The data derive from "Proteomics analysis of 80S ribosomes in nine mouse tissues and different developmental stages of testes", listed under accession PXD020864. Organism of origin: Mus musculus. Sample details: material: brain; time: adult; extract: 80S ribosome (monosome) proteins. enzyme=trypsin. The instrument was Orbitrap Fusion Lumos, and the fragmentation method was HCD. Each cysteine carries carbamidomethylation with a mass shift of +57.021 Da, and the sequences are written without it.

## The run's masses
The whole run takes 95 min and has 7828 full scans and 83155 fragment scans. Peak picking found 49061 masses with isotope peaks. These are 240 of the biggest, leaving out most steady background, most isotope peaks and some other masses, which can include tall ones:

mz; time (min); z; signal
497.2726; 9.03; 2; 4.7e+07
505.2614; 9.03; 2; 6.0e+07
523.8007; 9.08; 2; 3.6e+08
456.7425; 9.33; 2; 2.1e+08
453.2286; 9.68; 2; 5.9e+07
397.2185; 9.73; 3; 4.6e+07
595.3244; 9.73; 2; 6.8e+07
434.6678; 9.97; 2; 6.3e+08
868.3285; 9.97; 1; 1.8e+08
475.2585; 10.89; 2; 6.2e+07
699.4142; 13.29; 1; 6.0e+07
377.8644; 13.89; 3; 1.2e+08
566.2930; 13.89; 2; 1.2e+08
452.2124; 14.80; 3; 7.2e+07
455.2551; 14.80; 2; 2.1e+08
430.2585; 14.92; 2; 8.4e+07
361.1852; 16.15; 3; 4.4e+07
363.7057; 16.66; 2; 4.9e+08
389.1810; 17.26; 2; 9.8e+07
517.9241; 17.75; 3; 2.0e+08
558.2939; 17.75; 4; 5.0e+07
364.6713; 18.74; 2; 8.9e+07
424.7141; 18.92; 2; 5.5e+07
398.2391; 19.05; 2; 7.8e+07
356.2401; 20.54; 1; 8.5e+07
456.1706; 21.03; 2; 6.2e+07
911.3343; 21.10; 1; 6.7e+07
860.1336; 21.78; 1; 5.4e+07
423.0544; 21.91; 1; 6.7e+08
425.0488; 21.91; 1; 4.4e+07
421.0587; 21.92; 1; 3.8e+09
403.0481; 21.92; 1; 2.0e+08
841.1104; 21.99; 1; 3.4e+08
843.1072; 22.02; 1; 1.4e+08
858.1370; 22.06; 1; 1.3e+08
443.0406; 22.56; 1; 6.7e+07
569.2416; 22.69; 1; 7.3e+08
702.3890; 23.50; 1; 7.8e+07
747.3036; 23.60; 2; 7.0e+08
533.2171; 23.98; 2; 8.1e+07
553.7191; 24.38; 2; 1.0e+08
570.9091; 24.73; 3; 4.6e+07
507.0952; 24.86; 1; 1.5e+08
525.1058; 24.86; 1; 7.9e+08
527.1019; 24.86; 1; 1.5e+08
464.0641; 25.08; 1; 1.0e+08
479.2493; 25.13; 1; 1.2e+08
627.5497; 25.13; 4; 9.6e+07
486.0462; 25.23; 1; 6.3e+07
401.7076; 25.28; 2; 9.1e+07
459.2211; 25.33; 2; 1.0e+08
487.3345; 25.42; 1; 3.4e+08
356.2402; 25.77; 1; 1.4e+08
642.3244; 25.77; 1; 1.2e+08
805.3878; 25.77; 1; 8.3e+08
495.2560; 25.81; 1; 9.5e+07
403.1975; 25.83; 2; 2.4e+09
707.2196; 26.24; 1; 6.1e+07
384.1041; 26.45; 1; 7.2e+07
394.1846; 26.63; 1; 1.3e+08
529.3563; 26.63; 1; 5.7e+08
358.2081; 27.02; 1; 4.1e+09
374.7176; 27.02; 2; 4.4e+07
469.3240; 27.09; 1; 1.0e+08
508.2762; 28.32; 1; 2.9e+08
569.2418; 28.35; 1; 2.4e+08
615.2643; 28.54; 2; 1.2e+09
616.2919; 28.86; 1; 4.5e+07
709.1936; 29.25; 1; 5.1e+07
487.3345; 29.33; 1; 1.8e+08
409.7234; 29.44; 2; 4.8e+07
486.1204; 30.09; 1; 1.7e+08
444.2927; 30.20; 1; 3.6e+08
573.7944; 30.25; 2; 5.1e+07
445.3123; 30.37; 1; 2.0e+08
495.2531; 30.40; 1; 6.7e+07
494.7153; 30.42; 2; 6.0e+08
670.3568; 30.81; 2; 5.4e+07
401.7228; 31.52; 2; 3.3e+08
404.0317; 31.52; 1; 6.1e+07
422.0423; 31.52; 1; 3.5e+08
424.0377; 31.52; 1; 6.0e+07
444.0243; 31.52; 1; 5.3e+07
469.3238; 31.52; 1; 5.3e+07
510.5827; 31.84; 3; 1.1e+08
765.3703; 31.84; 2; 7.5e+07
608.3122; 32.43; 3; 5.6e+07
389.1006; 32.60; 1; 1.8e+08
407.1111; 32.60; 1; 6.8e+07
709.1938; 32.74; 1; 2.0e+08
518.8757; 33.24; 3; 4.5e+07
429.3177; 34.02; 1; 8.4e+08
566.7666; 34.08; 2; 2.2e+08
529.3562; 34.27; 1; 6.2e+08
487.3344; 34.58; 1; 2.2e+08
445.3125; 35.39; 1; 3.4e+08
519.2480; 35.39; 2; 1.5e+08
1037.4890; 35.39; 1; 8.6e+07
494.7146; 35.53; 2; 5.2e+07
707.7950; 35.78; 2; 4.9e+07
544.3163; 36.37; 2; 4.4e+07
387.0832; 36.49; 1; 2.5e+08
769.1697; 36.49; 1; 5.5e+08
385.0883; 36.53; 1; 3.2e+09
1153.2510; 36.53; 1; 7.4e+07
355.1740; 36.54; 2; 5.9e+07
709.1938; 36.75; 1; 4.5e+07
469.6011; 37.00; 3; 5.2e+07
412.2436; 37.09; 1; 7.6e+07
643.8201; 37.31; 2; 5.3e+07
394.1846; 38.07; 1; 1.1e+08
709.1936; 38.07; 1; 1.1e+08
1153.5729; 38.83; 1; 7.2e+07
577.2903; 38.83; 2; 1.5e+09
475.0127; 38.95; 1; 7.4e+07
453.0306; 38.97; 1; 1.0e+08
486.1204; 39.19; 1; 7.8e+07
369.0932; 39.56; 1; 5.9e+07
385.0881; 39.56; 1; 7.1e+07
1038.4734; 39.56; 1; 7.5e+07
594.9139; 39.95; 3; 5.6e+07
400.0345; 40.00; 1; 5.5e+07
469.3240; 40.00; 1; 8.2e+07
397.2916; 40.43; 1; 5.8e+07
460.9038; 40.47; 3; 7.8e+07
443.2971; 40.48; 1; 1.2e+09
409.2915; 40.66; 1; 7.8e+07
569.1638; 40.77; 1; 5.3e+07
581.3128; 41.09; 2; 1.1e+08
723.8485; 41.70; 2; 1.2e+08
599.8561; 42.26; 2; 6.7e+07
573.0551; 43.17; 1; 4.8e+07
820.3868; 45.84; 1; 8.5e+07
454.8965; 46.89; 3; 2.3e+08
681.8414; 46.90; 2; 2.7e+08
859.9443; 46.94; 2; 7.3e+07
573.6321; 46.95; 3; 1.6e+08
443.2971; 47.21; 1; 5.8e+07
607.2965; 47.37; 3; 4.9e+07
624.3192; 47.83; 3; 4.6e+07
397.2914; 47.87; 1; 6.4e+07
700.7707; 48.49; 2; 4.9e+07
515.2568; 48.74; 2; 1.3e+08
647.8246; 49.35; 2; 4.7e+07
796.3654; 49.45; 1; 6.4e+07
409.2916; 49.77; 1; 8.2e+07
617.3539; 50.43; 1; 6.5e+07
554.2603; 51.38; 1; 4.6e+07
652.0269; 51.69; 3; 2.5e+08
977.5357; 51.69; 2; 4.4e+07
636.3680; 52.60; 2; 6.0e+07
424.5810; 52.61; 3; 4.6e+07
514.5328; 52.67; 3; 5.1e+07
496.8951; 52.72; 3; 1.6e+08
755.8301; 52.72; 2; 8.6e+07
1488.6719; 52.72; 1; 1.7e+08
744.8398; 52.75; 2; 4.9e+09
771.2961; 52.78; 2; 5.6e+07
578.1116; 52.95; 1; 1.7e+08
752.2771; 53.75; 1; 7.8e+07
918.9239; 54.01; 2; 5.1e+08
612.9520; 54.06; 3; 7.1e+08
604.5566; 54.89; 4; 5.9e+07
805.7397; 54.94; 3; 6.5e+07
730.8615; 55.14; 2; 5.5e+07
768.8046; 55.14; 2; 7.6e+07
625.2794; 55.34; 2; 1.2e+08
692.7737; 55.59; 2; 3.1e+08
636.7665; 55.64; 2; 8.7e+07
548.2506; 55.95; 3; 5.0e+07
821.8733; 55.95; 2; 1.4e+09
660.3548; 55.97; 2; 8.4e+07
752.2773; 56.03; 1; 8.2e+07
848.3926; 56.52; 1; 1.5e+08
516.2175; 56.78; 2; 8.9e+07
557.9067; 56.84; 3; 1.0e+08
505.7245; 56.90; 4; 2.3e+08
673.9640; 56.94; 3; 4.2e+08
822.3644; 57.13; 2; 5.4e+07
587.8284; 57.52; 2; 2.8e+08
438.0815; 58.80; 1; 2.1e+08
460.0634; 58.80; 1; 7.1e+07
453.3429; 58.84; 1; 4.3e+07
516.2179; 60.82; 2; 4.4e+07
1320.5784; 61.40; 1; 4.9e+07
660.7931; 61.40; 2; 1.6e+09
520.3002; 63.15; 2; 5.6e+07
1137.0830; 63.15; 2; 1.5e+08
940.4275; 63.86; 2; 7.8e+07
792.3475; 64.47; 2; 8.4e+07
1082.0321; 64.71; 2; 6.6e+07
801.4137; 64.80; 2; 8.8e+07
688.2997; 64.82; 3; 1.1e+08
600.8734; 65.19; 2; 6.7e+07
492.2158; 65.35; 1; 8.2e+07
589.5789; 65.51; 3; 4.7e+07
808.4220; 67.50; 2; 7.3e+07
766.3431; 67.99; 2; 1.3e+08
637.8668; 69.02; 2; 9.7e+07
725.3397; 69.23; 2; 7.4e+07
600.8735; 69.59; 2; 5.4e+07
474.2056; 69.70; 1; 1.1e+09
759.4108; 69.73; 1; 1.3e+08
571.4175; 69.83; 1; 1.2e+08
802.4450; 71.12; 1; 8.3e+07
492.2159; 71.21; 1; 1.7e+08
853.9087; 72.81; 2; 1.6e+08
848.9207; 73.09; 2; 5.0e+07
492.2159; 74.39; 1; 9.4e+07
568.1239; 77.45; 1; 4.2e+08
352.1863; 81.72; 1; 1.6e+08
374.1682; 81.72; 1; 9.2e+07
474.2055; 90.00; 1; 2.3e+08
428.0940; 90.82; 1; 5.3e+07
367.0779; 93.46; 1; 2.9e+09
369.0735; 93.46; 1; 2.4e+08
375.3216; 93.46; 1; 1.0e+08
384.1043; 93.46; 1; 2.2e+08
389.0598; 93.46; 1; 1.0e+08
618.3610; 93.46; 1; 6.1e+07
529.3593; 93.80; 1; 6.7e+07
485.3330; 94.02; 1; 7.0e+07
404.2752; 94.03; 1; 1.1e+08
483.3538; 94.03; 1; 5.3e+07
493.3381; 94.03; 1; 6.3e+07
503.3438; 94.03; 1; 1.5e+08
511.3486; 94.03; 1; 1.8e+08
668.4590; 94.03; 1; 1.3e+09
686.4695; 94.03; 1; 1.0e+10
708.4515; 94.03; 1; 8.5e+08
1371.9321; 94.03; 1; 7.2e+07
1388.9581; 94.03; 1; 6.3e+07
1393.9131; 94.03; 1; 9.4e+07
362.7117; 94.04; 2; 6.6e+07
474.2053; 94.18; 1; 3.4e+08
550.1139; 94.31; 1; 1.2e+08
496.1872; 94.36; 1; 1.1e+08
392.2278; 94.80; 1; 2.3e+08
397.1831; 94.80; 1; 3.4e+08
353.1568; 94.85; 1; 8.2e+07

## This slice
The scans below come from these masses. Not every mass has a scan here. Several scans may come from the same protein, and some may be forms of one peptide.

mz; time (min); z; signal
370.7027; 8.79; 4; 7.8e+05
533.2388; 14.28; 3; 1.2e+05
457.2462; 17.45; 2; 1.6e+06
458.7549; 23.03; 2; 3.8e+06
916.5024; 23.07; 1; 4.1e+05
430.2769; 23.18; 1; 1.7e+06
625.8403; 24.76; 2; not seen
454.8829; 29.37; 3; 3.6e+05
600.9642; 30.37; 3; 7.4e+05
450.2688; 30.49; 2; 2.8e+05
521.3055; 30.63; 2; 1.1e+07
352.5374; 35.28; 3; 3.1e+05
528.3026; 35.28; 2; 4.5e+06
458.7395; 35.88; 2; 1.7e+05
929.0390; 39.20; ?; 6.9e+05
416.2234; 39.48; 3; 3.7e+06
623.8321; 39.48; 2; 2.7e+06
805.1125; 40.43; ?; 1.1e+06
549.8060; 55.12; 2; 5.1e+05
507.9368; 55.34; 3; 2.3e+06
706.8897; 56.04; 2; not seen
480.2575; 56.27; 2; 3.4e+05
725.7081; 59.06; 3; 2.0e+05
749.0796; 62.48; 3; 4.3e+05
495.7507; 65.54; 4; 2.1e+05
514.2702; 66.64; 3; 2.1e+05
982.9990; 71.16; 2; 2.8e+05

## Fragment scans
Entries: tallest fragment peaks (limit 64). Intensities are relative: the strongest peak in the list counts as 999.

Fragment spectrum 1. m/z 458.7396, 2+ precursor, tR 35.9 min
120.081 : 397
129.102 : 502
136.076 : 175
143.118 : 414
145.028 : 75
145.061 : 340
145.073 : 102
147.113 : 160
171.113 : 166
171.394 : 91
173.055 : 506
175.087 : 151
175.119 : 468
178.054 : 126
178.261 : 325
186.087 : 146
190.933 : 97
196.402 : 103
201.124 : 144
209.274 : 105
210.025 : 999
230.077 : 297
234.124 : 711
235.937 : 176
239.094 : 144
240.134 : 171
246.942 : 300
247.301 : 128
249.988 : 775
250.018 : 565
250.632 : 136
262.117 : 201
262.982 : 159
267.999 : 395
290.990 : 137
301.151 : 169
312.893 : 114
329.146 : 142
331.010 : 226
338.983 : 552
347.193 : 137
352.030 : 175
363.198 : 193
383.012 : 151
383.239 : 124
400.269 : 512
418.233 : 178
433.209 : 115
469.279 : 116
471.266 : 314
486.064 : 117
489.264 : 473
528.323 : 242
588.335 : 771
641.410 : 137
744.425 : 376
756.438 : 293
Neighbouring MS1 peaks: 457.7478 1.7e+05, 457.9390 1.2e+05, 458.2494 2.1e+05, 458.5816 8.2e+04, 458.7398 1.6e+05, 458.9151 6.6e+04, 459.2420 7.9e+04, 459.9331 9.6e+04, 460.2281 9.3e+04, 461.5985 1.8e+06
Fragment assignments: 147.11 = y1 +K; 347.19 = y3 +AE; 418.23 = y4 +A; 489.26 = y5 +A; 588.34 = y6 +V; 744.43 = y8 +GV; 173.06 = b1 +[+43.0058]-E; 230.08 = b2 +G; 329.15 = b3 +V; 129.10 = y1-H2O; 145.06 = a1; 301.15 = a3
Putative IDs:
- [+43.0058]-EGVVAAAEK, probability 90%
From: Alpha-synuclein (Snca, O55042) (or a close relative)

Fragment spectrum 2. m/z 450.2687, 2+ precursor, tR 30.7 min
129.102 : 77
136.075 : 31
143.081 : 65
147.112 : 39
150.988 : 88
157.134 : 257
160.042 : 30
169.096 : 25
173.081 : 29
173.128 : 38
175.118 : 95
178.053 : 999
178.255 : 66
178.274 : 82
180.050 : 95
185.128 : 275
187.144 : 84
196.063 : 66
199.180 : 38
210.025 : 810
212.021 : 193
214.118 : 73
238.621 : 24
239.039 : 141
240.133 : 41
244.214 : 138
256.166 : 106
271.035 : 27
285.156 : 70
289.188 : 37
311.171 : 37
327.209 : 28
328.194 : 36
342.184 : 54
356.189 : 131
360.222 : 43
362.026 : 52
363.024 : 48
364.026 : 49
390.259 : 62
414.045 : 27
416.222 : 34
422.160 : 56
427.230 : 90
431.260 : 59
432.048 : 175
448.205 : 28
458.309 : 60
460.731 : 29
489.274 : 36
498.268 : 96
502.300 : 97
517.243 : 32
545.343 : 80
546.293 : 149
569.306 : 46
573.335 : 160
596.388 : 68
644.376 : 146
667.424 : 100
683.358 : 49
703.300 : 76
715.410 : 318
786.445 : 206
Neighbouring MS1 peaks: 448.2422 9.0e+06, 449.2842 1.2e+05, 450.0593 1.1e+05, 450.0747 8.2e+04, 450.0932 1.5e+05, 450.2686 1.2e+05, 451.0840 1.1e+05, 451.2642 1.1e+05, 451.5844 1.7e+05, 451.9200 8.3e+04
Fragment assignments: 147.11 = y1 +K; 289.19 = y3 +AA; 360.22 = y4 +A; 431.26 = y5 +A; 502.30 = y6 +A; 573.34 = y7 +A; 644.38 = y8 +A; 715.41 = y9 +A; 786.45 = y10 +A; 185.13 = b2 +IA; 256.17 = b3 +A; 327.21 = b4 +A; 129.10 = y1-H2O; 157.13 = a2; 214.12 = int(AAA); 285.16 = int(AAAA)
Putative IDs:
- IAAAAAAAAAK, probability 99%
From: Large ribosomal subunit protein eL14 (Rpl14, Q9CR57)

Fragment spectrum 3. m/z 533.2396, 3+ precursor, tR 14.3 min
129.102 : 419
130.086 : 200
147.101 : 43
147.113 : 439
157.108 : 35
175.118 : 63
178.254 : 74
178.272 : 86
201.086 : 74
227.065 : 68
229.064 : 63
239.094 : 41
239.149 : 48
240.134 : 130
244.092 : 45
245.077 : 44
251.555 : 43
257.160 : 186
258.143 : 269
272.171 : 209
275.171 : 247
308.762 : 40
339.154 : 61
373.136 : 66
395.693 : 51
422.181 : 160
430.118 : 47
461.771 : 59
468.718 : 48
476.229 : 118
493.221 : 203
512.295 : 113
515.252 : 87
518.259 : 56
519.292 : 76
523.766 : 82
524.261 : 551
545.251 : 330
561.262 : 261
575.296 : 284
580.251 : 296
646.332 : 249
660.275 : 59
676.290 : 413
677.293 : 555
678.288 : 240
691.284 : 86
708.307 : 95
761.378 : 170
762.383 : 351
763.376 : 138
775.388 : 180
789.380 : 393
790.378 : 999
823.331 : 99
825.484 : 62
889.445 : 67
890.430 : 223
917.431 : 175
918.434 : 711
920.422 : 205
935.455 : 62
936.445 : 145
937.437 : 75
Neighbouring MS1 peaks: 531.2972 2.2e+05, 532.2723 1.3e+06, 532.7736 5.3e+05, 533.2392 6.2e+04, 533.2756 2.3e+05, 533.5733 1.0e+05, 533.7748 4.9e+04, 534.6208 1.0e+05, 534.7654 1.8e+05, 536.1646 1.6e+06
Fragment assignments: 175.12 = y1 +R; 422.18 = y3 +SC; 493.22 = y4 +A; 580.25 = y5 +S; 708.31 = y6 +Q; 823.33 = y7 +D; 476.23 = b4; 575.30 = b5 +V; 646.33 = b6 +A; 157.11 = y1-H2O; 691.28 = y6-NH3
Putative IDs:
- RSMTVAEDQSASCR, probability 99%
From: Microtubule-associated protein (Map4, E9PZ43)
Looks chimeric with: RMQEMLQK, 2+, precursor 532.27. Ions: 147.11 = y1; 275.17 = y2; 519.29 = y4; 545.25 = b4; 676.29 = b5; 917.43 = b7

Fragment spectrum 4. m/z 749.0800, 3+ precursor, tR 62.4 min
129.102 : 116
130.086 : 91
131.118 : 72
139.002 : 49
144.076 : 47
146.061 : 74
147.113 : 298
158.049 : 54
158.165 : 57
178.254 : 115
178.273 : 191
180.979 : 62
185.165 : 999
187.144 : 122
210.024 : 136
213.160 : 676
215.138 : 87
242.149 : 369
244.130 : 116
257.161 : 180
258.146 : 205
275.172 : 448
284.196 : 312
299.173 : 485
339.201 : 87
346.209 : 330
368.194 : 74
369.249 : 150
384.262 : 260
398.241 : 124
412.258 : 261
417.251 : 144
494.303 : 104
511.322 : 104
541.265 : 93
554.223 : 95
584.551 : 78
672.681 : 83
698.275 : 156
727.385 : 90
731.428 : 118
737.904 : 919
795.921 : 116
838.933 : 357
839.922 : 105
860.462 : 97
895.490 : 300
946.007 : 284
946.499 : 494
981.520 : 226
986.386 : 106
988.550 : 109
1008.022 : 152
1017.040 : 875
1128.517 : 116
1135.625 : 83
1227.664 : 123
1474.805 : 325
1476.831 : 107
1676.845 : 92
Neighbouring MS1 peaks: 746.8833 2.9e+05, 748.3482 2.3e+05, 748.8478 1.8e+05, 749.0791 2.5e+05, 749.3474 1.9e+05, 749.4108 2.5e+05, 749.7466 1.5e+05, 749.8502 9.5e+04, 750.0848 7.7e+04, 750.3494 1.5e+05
Fragment assignments: 147.11 = y1 +K; 417.25 = y4 +GNV; 731.43 = y6 +WK; 860.46 = y7 +E; 988.55 = y8 +K; 1135.63 = y9 +F; 1474.81 = y12 +PEL; 737.90 = y12^2; 1676.85 = y14 +SD; 838.93 = y14^2; 895.49 = y15^2 +L; 946.01 = y16^2 +T; 981.52 = y17^2 +A; 1017.04 = y18^2 +A; 213.16 = b2 +IV; 284.20 = b3 +A; 129.10 = y1-H2O; 130.09 = y1-NH3; 1008.02 = y18-H2O^2; 185.17 = a2; 187.14 = int(TL-CO); 215.14 = int(TL); 242.15 = int(VAA); 244.13 = int(AAT); 258.15 = int(KE)
Putative IDs:
- IVAATLSDPELFKEWKGNVK, probability 99%
From: Aspartate aminotransferase, cytoplasmic (Got1, P05201)

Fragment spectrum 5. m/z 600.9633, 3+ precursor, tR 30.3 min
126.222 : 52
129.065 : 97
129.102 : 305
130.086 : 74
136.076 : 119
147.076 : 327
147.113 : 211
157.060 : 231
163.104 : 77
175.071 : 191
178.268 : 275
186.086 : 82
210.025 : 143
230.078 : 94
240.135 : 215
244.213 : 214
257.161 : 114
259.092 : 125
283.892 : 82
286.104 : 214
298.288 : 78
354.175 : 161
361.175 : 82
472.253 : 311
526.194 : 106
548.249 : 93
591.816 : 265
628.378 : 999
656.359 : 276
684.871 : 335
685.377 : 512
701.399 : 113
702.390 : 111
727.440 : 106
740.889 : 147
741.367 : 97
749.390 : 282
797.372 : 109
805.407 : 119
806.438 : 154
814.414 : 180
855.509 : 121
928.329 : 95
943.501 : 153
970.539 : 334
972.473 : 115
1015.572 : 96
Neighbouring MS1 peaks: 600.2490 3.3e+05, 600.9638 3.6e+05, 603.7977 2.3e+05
Fragment assignments: 147.11 = y1 +K; 628.38 = y5; 727.44 = y6 +V; 855.51 = y7 +Q; 970.54 = y8 +D; 656.36 = y11^2 +PML; 684.87 = y12^2 +G; 749.39 = y13^2 +E; 175.07 = b2 +SS; 129.10 = y1-H2O; 130.09 = y1-NH3; 805.41 = y14-NH3^2; 157.06 = b2-H2O; 286.10 = b3-H2O; 147.08 = a2; 257.16 = int(QK); 259.09 = int(EE); 354.18 = int(PQQ); 685.38 = y12^2 M+1
Putative IDs:
- SSEEGPMLDQVPQQKK, probability 99%
From: Microtubule-associated protein (Map4, E9PZ43)

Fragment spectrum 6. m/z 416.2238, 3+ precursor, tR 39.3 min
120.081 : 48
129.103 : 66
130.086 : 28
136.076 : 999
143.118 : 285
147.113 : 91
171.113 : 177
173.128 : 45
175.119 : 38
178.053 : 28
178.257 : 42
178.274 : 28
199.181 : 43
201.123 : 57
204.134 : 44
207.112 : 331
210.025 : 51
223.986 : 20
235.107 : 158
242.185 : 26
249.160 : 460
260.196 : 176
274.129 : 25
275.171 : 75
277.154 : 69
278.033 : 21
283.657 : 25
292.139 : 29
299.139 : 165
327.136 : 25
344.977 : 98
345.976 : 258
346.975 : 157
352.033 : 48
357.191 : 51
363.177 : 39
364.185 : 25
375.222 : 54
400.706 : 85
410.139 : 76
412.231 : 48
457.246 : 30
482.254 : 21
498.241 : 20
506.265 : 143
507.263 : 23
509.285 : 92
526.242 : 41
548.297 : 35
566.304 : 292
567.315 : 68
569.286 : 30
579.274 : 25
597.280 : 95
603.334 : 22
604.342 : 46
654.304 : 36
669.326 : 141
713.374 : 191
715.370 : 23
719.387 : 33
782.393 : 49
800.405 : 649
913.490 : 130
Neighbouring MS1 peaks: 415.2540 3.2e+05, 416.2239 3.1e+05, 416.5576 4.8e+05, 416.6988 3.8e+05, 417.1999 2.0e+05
Fragment assignments: 147.11 = y1 +K; 204.13 = y2 +G; 275.17 = y3 +A; 412.23 = y4 +H; 509.29 = y5 +P; 566.30 = y6 +G; 283.66 = y6^2; 713.37 = y7 +F; 357.19 = y7^2; 800.41 = y8 +S; 400.71 = y8^2; 913.49 = y9 +I; 457.25 = y9^2; 171.11 = b2 +VA; 129.10 = y1-H2O; 130.09 = y1-NH3; 782.39 = y8-H2O; 143.12 = a2; 173.13 = int(IS-CO); 201.12 = int(IS); 207.11 = int(AY-CO); 235.11 = int(AY); 249.16 = int(YI-CO); 277.15 = int(YI); 292.14 = int(GPH); 363.18 = int(GPHA); 364.19 = int(YIS); 120.08 = F immonium; 136.08 = Y immonium
Putative IDs:
- VAYISFGPHAGK, probability 99%
From: Large ribosomal subunit protein eL14 (Rpl14, Q9CR57)

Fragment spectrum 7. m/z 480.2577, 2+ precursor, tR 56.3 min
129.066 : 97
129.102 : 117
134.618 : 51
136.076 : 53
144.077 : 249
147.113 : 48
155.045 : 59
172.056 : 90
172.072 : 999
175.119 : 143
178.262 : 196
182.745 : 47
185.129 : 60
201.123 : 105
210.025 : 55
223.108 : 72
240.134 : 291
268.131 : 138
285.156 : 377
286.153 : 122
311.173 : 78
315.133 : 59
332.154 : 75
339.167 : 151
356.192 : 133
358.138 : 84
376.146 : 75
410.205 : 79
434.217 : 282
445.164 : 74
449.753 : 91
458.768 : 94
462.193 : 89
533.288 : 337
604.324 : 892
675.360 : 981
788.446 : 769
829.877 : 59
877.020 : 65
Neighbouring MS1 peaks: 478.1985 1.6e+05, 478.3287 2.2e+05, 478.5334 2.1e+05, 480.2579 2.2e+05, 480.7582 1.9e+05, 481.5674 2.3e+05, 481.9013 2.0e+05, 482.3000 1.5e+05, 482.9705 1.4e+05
Fragment assignments: 175.12 = y1 +R; 434.22 = y3 +MQ; 533.29 = y4 +V; 604.32 = y5 +A; 675.36 = y6 +A; 788.45 = y7 +I; 172.07 = b1 +[+43.0058]-Q; 285.16 = b2 +I; 356.19 = b3 +A; 286.15 = y2-NH3; 268.13 = b2-NH3; 339.17 = b3-NH3; 410.21 = b4-NH3; 144.08 = a1; 185.13 = int(IA)
Putative IDs:
- [+43.0058]-QIAAVMQR, probability 80%
- another sequence or form, probability 20%
From: Aspartate aminotransferase, cytoplasmic (Got1, P05201), if the peptide is right

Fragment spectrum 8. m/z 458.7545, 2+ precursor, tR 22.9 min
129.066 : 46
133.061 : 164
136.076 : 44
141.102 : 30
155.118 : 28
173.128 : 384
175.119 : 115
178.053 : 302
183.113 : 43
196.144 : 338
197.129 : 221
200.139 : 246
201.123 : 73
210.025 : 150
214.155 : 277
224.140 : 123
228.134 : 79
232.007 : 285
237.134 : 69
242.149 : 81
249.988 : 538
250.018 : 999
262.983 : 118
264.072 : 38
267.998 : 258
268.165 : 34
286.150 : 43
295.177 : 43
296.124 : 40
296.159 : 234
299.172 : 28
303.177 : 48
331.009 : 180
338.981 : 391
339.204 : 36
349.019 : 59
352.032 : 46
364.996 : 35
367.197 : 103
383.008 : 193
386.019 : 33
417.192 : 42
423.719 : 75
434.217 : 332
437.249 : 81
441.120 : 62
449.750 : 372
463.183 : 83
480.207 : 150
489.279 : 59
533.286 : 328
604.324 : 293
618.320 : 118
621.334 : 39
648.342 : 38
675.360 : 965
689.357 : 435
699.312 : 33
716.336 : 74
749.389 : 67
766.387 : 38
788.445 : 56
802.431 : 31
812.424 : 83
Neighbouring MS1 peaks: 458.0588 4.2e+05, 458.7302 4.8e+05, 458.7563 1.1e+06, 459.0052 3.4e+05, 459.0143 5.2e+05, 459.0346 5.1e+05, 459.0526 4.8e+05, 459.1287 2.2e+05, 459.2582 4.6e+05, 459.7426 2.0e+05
Fragment assignments: 175.12 = y1 +R; 303.18 = y2 +Q; 434.22 = y3 +M; 533.29 = y4 +V; 604.32 = y5 +A; 675.36 = y6 +A; 788.45 = y7 +I; 242.15 = b2 +QI; 286.15 = y2-NH3; 417.19 = y3-NH3; 224.14 = b2-H2O; 295.18 = b3-H2O; 296.16 = b3-NH3; 367.20 = b4-NH3; 214.16 = a2; 449.75 = precursor-H2O^2
Putative IDs:
- QIAAVMQR, probability 99%
From: Aspartate aminotransferase, cytoplasmic (Got1, P05201)

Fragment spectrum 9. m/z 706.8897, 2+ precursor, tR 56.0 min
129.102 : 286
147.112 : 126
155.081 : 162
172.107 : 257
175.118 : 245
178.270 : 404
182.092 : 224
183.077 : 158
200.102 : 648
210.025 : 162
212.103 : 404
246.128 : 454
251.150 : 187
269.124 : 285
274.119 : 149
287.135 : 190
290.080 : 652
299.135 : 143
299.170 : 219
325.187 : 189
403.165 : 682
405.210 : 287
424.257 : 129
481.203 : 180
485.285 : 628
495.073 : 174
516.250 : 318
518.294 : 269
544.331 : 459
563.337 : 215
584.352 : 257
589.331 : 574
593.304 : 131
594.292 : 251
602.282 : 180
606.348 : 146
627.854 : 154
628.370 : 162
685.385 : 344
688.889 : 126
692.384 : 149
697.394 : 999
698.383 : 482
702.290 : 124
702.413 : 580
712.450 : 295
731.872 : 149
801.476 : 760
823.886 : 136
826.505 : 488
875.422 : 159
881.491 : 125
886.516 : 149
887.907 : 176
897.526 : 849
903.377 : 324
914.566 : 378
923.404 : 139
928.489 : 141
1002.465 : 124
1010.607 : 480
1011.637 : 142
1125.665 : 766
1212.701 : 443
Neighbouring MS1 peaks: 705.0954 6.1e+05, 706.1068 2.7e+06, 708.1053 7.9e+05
Fragment assignments: 175.12 = y1 +R; 485.29 = y5; 584.35 = y6 +V; 712.45 = y7 +K; 826.51 = y8 +N; 897.53 = y9 +A; 1010.61 = y10 +L; 290.08 = b2 +[+43.0058]-DM; 403.17 = b3 +L; 516.25 = b4 +L; 928.49 = b8; 698.38 = precursor-NH3^2; 299.17 = int(LAN)
Putative IDs:
- [+43.0058]-DMLLANKVPAAAR, probability 55%
- another sequence or form, probability 45%
From: Large ribosomal subunit protein uL10 (Rplp0, P14869), if the peptide is right

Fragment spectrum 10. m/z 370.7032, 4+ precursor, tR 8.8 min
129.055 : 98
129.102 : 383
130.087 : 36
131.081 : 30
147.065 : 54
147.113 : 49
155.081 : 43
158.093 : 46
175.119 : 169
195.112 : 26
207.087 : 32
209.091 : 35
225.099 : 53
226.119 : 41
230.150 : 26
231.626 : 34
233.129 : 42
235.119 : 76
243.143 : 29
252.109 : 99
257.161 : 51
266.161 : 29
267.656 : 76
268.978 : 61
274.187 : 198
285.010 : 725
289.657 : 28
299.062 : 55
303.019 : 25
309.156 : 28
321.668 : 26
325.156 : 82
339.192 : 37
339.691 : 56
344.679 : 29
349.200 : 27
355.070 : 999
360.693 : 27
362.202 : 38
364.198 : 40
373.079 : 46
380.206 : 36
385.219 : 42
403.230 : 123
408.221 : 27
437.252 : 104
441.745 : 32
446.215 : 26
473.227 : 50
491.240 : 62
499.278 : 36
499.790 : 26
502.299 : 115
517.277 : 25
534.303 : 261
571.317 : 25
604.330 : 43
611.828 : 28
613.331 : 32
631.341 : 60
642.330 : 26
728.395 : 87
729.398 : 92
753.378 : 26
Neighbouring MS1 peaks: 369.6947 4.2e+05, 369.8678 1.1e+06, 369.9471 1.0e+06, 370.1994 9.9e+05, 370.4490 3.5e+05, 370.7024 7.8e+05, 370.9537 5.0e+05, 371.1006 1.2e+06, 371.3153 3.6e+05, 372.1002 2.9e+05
Fragment assignments: 147.11 = y1 +K; 362.20 = y3 +SQ; 491.24 = y4 +E; 604.33 = y5 +I; 266.16 = b2 +HK; 325.16 = b7^2; 129.10 = y1-H2O; 130.09 = y1-NH3; 257.16 = y2-H2O
Putative IDs:
- HKPGGGDVKIESQK, probability 90%
From: Microtubule-associated protein (Map4, E9PZ43)

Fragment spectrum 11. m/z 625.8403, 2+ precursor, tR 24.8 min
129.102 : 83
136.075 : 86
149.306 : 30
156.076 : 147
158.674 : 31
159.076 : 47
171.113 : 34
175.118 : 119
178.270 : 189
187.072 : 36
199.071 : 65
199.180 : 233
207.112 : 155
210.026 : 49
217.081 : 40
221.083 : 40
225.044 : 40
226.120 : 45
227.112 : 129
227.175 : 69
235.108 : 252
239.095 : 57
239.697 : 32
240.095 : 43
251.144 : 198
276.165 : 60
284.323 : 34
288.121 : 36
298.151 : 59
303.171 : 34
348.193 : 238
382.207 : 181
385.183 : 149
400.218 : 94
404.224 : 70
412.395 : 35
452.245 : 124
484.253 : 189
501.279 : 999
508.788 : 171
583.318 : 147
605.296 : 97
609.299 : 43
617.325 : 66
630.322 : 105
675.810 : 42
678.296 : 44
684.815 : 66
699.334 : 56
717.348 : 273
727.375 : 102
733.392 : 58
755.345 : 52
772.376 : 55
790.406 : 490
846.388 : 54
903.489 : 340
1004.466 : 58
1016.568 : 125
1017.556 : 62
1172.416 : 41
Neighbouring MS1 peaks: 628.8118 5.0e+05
Fragment assignments: 175.12 = y1 +R; 276.17 = y2 +T; 605.30 = y5 +EEA; 733.39 = y6 +K; 790.41 = y7 +G; 903.49 = y8 +L; 452.25 = y8^2; 1016.57 = y9 +L; 508.79 = y9^2; 235.11 = b2 +AY; 348.19 = b3 +L; 207.11 = a2; 617.33 = precursor-NH3^2; 136.08 = Y immonium
Putative IDs:
- AYLLGKEEATR, probability 99%
From: Sequestosome-1 (Sqstm1, Q64337)
Looks chimeric with: IISSHGCKVDNSSLTGESEPQTR, 4+, precursor 626.30. Ions: 227.18 = b2; 404.22 = y3; 501.28 = y4; 630.32 = y5; 717.35 = y6; 755.35 = b7; 1004.47 = y9

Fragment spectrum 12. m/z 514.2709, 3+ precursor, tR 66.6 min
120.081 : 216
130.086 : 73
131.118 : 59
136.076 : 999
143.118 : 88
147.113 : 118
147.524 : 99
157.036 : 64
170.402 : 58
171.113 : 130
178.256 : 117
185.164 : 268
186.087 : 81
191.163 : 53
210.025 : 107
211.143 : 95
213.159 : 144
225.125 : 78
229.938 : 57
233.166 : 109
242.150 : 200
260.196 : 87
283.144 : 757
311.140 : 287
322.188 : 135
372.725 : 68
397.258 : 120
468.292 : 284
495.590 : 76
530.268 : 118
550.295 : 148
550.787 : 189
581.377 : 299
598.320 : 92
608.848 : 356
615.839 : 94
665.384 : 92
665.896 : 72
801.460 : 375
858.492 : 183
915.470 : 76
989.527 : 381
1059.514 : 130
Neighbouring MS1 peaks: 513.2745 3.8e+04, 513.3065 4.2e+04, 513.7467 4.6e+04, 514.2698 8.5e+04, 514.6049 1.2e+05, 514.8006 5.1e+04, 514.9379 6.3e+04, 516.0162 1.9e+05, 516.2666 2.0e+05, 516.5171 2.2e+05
Fragment assignments: 147.11 = y1 +K; 260.20 = y2 +L; 397.26 = y3 +H; 468.29 = y4 +A; 581.38 = y5 +I; 372.73 = y6^2 +Y; 801.46 = y7 +G; 989.53 = y9 +GM; 615.84 = y11^2 +LQ; 311.14 = b2 +YF; 130.09 = y1-NH3; 915.47 = y8-NH3; 550.79 = y10-NH3^2; 283.14 = a2; 186.09 = int(QG); 242.15 = int(LQ); 322.19 = int(IAH); 120.08 = F immonium; 136.08 = Y immonium
Putative IDs:
- YFLQGMGYIAHLK, probability 99%
From: Protein NDRG4 (Ndrg4, Q8BTG7)

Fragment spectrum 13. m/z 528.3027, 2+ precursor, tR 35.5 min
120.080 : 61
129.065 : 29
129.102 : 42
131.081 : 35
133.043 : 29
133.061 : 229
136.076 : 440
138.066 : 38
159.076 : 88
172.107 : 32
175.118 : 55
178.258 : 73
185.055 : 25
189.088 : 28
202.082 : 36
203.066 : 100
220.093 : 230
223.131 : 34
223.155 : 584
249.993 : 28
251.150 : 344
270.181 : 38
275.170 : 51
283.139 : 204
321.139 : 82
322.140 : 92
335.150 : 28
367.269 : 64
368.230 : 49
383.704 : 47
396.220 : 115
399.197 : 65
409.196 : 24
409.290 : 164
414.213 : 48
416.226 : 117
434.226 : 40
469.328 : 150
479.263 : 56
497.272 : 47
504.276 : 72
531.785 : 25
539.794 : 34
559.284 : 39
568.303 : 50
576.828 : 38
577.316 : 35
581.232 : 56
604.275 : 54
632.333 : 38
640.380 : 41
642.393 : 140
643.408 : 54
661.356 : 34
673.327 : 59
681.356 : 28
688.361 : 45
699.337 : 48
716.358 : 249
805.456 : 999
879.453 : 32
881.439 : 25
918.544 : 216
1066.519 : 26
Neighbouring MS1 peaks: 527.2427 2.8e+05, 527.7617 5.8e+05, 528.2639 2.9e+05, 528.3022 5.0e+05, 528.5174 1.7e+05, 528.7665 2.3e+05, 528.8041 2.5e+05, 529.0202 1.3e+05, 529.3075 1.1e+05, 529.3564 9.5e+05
Fragment assignments: 175.12 = y1 +R; 416.23 = y4 +PSG; 642.39 = y6 +LL; 805.46 = y7 +Y; 918.54 = y8 +I; 251.15 = b2 +HI; 414.21 = b3 +Y; 640.38 = b5 +LL; 399.20 = y4-NH3; 223.16 = a2; 136.08 = Y immonium
Putative IDs:
- HIYLLPSGR, probability 99%
From: Aspartate aminotransferase, cytoplasmic (Got1, P05201)

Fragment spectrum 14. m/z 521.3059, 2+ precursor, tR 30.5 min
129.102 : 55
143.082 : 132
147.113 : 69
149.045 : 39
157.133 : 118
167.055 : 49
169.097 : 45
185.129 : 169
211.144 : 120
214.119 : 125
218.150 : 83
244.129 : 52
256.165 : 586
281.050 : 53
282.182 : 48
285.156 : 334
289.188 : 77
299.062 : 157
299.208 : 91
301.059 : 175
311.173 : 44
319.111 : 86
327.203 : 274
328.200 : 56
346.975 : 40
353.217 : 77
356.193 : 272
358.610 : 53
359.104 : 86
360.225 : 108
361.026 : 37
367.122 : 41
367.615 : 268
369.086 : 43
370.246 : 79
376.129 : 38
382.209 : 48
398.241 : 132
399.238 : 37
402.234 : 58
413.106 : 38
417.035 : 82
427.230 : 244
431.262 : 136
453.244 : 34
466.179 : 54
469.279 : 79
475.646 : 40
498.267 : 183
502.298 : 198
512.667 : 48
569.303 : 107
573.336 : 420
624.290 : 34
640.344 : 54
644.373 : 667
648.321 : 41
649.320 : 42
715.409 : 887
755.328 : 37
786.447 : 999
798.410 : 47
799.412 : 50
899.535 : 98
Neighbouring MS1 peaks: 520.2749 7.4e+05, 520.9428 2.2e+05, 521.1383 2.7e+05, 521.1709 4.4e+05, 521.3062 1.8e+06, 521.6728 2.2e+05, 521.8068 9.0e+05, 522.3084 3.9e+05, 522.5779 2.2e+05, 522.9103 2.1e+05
Compared with scan 2, this peptide measures about 142.07 Da heavier. Shared peaks include that scan's y3, y4, y5, y6, y7, y8, y9 and y10. Moved by the same mass: that scan's b2 to 327.20 (b4 here), b3 to 398.24 (b5 here), b4 to 469.28 (b6 here).
Fragment assignments: 147.11 = y1 +K; 218.15 = y2 +A; 289.19 = y3 +A; 360.23 = y4 +A; 431.26 = y5 +A; 502.30 = y6 +A; 573.34 = y7 +A; 644.37 = y8 +A; 715.41 = y9 +A; 786.45 = y10 +A; 899.54 = y11 +I; 143.08 = b2 +AA; 256.17 = b3 +I; 327.20 = b4 +A; 398.24 = b5 +A; 469.28 = b6 +A; 129.10 = y1-H2O; 299.21 = a4; 370.25 = a5; 157.13 = int(AI-CO); 185.13 = int(AI); 214.12 = int(AAA); 285.16 = int(AAAA)
Putative IDs:
- AAIAAAAAAAAAK, probability 99%
From: Large ribosomal subunit protein eL14 (Rpl14, Q9CR57)

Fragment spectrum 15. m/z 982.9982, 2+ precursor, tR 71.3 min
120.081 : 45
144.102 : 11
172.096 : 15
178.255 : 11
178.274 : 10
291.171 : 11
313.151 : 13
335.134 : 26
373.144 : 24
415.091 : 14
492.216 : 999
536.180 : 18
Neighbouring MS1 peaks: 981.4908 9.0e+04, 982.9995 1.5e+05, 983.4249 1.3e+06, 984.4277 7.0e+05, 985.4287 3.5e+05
Fragment assignments: nothing assigned
Putative IDs: not identified

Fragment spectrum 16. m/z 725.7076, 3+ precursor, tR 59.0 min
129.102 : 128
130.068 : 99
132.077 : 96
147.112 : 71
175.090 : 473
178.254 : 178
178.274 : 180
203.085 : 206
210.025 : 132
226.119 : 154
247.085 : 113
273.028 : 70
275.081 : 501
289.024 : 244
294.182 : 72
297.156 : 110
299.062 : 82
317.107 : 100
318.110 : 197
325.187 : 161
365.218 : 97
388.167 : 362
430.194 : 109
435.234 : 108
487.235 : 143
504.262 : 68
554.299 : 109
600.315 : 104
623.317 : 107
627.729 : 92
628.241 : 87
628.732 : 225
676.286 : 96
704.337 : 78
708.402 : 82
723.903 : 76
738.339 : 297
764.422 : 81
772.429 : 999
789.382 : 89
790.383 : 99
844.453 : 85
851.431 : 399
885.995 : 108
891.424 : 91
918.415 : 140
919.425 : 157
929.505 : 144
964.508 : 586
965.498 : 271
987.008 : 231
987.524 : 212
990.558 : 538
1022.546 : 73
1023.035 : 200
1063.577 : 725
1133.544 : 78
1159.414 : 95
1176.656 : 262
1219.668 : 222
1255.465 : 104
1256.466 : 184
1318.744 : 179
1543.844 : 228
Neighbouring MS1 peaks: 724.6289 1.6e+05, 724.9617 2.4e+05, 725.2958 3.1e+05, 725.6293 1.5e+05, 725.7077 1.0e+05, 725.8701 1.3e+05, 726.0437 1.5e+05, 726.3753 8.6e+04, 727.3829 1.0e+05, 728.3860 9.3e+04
Fragment assignments: 147.11 = y1 +K; 294.18 = y2 +F; 365.22 = y3 +A; 708.40 = y6 +LTE; 990.56 = y9 +PGK; 1219.67 = y11 +TQ; 1318.74 = y12 +V; 723.90 = y13^2 +Q; 1543.84 = y14 +P; 772.43 = y14^2; 886.00 = y17^2 +GGL; 929.51 = y18^2 +S; 987.01 = y19^2 +D; 1022.55 = y20^2 +A; 203.09 = b2 +MA; 318.11 = b3 +D; 129.10 = y1-H2O; 175.09 = a2; 317.11 = int(DSGG); 325.19 = int(PQV)
Putative IDs:
- MADSGGLPQVTQPGKLTEAFK, probability 99%
From: Protein NDRG4 (Ndrg4, Q8BTG7)

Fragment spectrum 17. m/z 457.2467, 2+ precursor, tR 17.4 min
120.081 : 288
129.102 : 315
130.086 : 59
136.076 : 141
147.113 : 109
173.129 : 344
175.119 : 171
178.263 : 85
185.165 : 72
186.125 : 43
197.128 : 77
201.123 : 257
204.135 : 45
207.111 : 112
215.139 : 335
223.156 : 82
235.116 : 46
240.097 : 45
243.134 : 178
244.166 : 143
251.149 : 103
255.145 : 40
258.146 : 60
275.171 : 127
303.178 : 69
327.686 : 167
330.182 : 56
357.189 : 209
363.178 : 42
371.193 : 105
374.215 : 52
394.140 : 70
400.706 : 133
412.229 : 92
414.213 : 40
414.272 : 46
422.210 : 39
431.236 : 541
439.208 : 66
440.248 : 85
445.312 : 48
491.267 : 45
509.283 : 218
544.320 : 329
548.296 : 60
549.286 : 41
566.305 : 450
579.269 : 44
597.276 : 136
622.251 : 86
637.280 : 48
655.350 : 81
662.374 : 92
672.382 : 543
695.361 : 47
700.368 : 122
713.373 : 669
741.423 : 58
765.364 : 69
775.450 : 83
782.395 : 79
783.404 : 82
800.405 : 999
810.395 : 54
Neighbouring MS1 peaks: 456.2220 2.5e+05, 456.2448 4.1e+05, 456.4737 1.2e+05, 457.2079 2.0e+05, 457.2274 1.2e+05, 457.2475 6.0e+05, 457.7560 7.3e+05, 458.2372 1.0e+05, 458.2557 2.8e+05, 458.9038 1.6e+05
Compared with scan 6, the neutral mass is about 333.17 Da lighter. Shared peaks include scan 6's y3, y4, y5, y6, y7, y7^2, y8 and y8^2.
Fragment assignments: 147.11 = y1 +K; 204.14 = y2 +G; 275.17 = y3 +A; 412.23 = y4 +H; 509.28 = y5 +P; 255.15 = y5^2; 566.31 = y6 +G; 713.37 = y7 +F; 357.19 = y7^2; 800.41 = y8 +S; 400.71 = y8^2; 201.12 = b2 +IS; 129.10 = y1-H2O; 130.09 = y1-NH3; 186.13 = y2-H2O; 258.15 = y3-NH3; 782.40 = y8-H2O; 330.18 = b3-H2O; 173.13 = a2; 363.18 = int(GPHA); 439.21 = int(FGPH); 120.08 = F immonium
Putative IDs:
- ISFGPHAGK, probability 99%
From: Large ribosomal subunit protein eL14 (Rpl14, Q9CR57)

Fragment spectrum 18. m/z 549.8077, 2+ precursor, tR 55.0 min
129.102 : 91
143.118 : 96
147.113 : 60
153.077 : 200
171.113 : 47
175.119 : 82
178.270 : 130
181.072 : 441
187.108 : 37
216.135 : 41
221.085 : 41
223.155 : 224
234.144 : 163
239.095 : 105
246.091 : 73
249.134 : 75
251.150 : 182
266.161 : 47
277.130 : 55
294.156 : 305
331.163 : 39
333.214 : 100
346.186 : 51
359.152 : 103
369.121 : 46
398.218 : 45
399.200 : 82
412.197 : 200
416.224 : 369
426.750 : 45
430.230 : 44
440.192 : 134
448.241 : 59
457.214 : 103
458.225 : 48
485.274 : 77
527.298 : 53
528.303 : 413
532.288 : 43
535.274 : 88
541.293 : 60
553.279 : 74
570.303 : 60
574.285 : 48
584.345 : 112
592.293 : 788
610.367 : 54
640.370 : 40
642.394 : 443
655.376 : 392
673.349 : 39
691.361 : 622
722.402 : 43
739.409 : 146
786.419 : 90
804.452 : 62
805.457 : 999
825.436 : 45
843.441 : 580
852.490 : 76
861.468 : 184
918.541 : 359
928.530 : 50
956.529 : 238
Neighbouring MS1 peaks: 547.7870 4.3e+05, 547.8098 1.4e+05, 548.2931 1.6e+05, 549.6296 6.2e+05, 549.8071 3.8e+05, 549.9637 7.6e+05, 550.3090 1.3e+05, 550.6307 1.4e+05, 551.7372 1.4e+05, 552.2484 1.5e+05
Compared with scan 13, this peptide measures about 43.01 Da heavier. The peaks in common include that scan's y1, y4, y6, y7 and y8. Shifted by that mass: that scan's b2 to 294.16.
Fragment assignments: 175.12 = y1 +R; 416.22 = y4 +PSG; 642.39 = y6 +LL; 805.46 = y7 +Y; 918.54 = y8 +I; 181.07 = b1 +[+43.0058]-H; 294.16 = b2 +I; 570.30 = b4 +YL; 398.22 = y4-H2O; 399.20 = y4-NH3; 153.08 = a1; 266.16 = a2; 541.29 = precursor-NH3^2
Putative IDs:
- [+43.0058]-HIYLLPSGR, probability 85%
- another sequence or form, probability 15%
From: Aspartate aminotransferase, cytoplasmic (Got1, P05201)

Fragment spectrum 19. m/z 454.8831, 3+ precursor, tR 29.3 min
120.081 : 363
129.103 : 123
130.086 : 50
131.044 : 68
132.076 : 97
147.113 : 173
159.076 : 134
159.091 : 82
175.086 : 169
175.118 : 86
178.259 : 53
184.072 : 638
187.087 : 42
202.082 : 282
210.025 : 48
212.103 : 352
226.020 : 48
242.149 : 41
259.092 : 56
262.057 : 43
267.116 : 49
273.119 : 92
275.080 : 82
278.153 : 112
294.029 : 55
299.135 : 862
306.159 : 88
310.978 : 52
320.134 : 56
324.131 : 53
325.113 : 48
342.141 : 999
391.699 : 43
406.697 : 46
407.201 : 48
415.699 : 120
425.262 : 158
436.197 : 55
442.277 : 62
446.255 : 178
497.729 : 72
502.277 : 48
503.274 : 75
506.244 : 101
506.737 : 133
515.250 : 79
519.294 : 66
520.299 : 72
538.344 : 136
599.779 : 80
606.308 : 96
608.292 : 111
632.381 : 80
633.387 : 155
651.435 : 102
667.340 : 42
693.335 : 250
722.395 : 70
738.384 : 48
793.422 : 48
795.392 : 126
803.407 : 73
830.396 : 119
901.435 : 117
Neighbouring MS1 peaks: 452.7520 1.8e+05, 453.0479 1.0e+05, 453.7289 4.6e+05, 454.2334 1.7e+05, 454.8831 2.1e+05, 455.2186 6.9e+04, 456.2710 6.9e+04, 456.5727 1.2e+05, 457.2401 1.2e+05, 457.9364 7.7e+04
Fragment assignments: 175.12 = y1 +R; 436.20 = y3 +CT; 606.31 = y5 +GI; 693.34 = y6 +S; 830.40 = y7 +H; 415.70 = y7^2; 901.44 = y8 +A; 515.25 = y9^2 +Q; 608.29 = y10^2 +W; 406.70 = y7-H2O^2; 506.24 = y9-H2O^2; 506.74 = y9-NH3^2; 599.78 = y10-NH3^2; 306.16 = a2; 120.08 = F immonium; 159.09 = W immonium; 407.20 = y7-H2O^2 M+1
Putative IDs:
- FWQAHSGICTR, probability 99%
From: Target of rapamycin complex subunit LST8 (Mlst8, Q9DCJ1)

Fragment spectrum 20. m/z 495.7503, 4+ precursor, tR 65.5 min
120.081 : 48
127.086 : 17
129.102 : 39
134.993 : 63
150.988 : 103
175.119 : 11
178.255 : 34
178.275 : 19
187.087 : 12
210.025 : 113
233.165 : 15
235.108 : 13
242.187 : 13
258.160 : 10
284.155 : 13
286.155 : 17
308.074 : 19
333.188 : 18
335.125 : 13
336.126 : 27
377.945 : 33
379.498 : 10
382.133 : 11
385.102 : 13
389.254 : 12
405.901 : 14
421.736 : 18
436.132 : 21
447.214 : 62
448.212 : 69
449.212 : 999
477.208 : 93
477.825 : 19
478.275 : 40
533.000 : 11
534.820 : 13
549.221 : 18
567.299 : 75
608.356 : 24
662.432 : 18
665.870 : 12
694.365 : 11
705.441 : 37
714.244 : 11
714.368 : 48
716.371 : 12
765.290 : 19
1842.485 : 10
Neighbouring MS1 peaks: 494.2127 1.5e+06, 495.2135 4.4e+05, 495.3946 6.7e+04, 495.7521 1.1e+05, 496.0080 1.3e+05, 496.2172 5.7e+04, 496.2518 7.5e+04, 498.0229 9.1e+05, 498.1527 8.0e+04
Fragment assignments: 175.12 = y1 +R; 333.19 = y3 +SA; 567.30 = y5 +PH; 284.16 = y5^2; 714.37 = y6 +F; 421.74 = y7^2 +K; 478.28 = y8^2 +L; 534.82 = y9^2 +I; 608.36 = y10^2 +F; 405.90 = y10^3; 665.87 = y11^2 +D; 308.07 = b2 +CM[+15.9949]; 436.13 = b3 +Q; 549.22 = b4 +L; 765.29 = b6 +TD; 120.08 = F immonium
Putative IDs:
- CM[+15.9949]QLTDFILKFPHSAR, probability 99%
From: Large ribosomal subunit protein eL14 (Rpl14, Q9CR57)

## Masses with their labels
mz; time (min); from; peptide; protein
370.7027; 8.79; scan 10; HKPGGGDVKIESQK; Map4
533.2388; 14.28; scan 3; RSMTVAEDQSASCR; Map4
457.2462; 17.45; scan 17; ISFGPHAGK; Rpl14
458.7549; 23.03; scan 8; QIAAVMQR; Got1
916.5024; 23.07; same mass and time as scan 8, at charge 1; QIAAVMQR; Got1
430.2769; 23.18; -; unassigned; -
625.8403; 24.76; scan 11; AYLLGKEEATR; Sqstm1
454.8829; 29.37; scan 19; FWQAHSGICTR; Mlst8
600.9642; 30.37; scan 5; SSEEGPMLDQVPQQKK; Map4
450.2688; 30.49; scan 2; IAAAAAAAAAK; Rpl14
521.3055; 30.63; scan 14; AAIAAAAAAAAAK; Rpl14
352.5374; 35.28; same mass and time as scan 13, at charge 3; HIYLLPSGR; Got1
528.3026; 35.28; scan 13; HIYLLPSGR; Got1
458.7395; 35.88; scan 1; [+43.0058]-EGVVAAAEK; Snca (or a close relative)
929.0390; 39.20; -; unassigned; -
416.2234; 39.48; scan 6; VAYISFGPHAGK; Rpl14
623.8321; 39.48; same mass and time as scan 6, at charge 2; VAYISFGPHAGK; Rpl14
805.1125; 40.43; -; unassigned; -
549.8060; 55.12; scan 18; [+43.0058]-HIYLLPSGR; Got1
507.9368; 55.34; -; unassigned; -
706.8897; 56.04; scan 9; [+43.0058]-DMLLANKVPAAAR (uncertain); Rplp0, if the peptide is right
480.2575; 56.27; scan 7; [+43.0058]-QIAAVMQR (uncertain); Got1, if the peptide is right
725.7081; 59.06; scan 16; MADSGGLPQVTQPGKLTEAFK; Ndrg4
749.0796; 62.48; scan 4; IVAATLSDPELFKEWKGNVK; Got1
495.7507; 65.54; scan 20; CM[+15.9949]QLTDFILKFPHSAR; Rpl14
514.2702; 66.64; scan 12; YFLQGMGYIAHLK; Ndrg4
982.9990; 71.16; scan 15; unassigned; -

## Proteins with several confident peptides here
- Scans 2, 6, 14, 17 and 20: 5 peptides of Large ribosomal subunit protein eL14 (Rpl14, Q9CR57). These scans cover residues 12-23, 54-69 and 148-160 of its 217 residues.
- Scans 3, 5 and 10: 3 peptides of Microtubule-associated protein (Map4, E9PZ43). These scans cover residues 276-291, 351-364 and 829-842 of its 933 residues.
- Scans 4, 8, 13 and 18: 3 peptides of Aspartate aminotransferase, cytoplasmic (Got1, P05201). These scans cover residues 208-215, 306-325 and 379-387 of its 413 residues. Scan 7 may belong here too.
- Scans 12 and 16: 2 peptides of Protein NDRG4 (Ndrg4, Q8BTG7). These scans cover residues 260-293 of its 352 residues.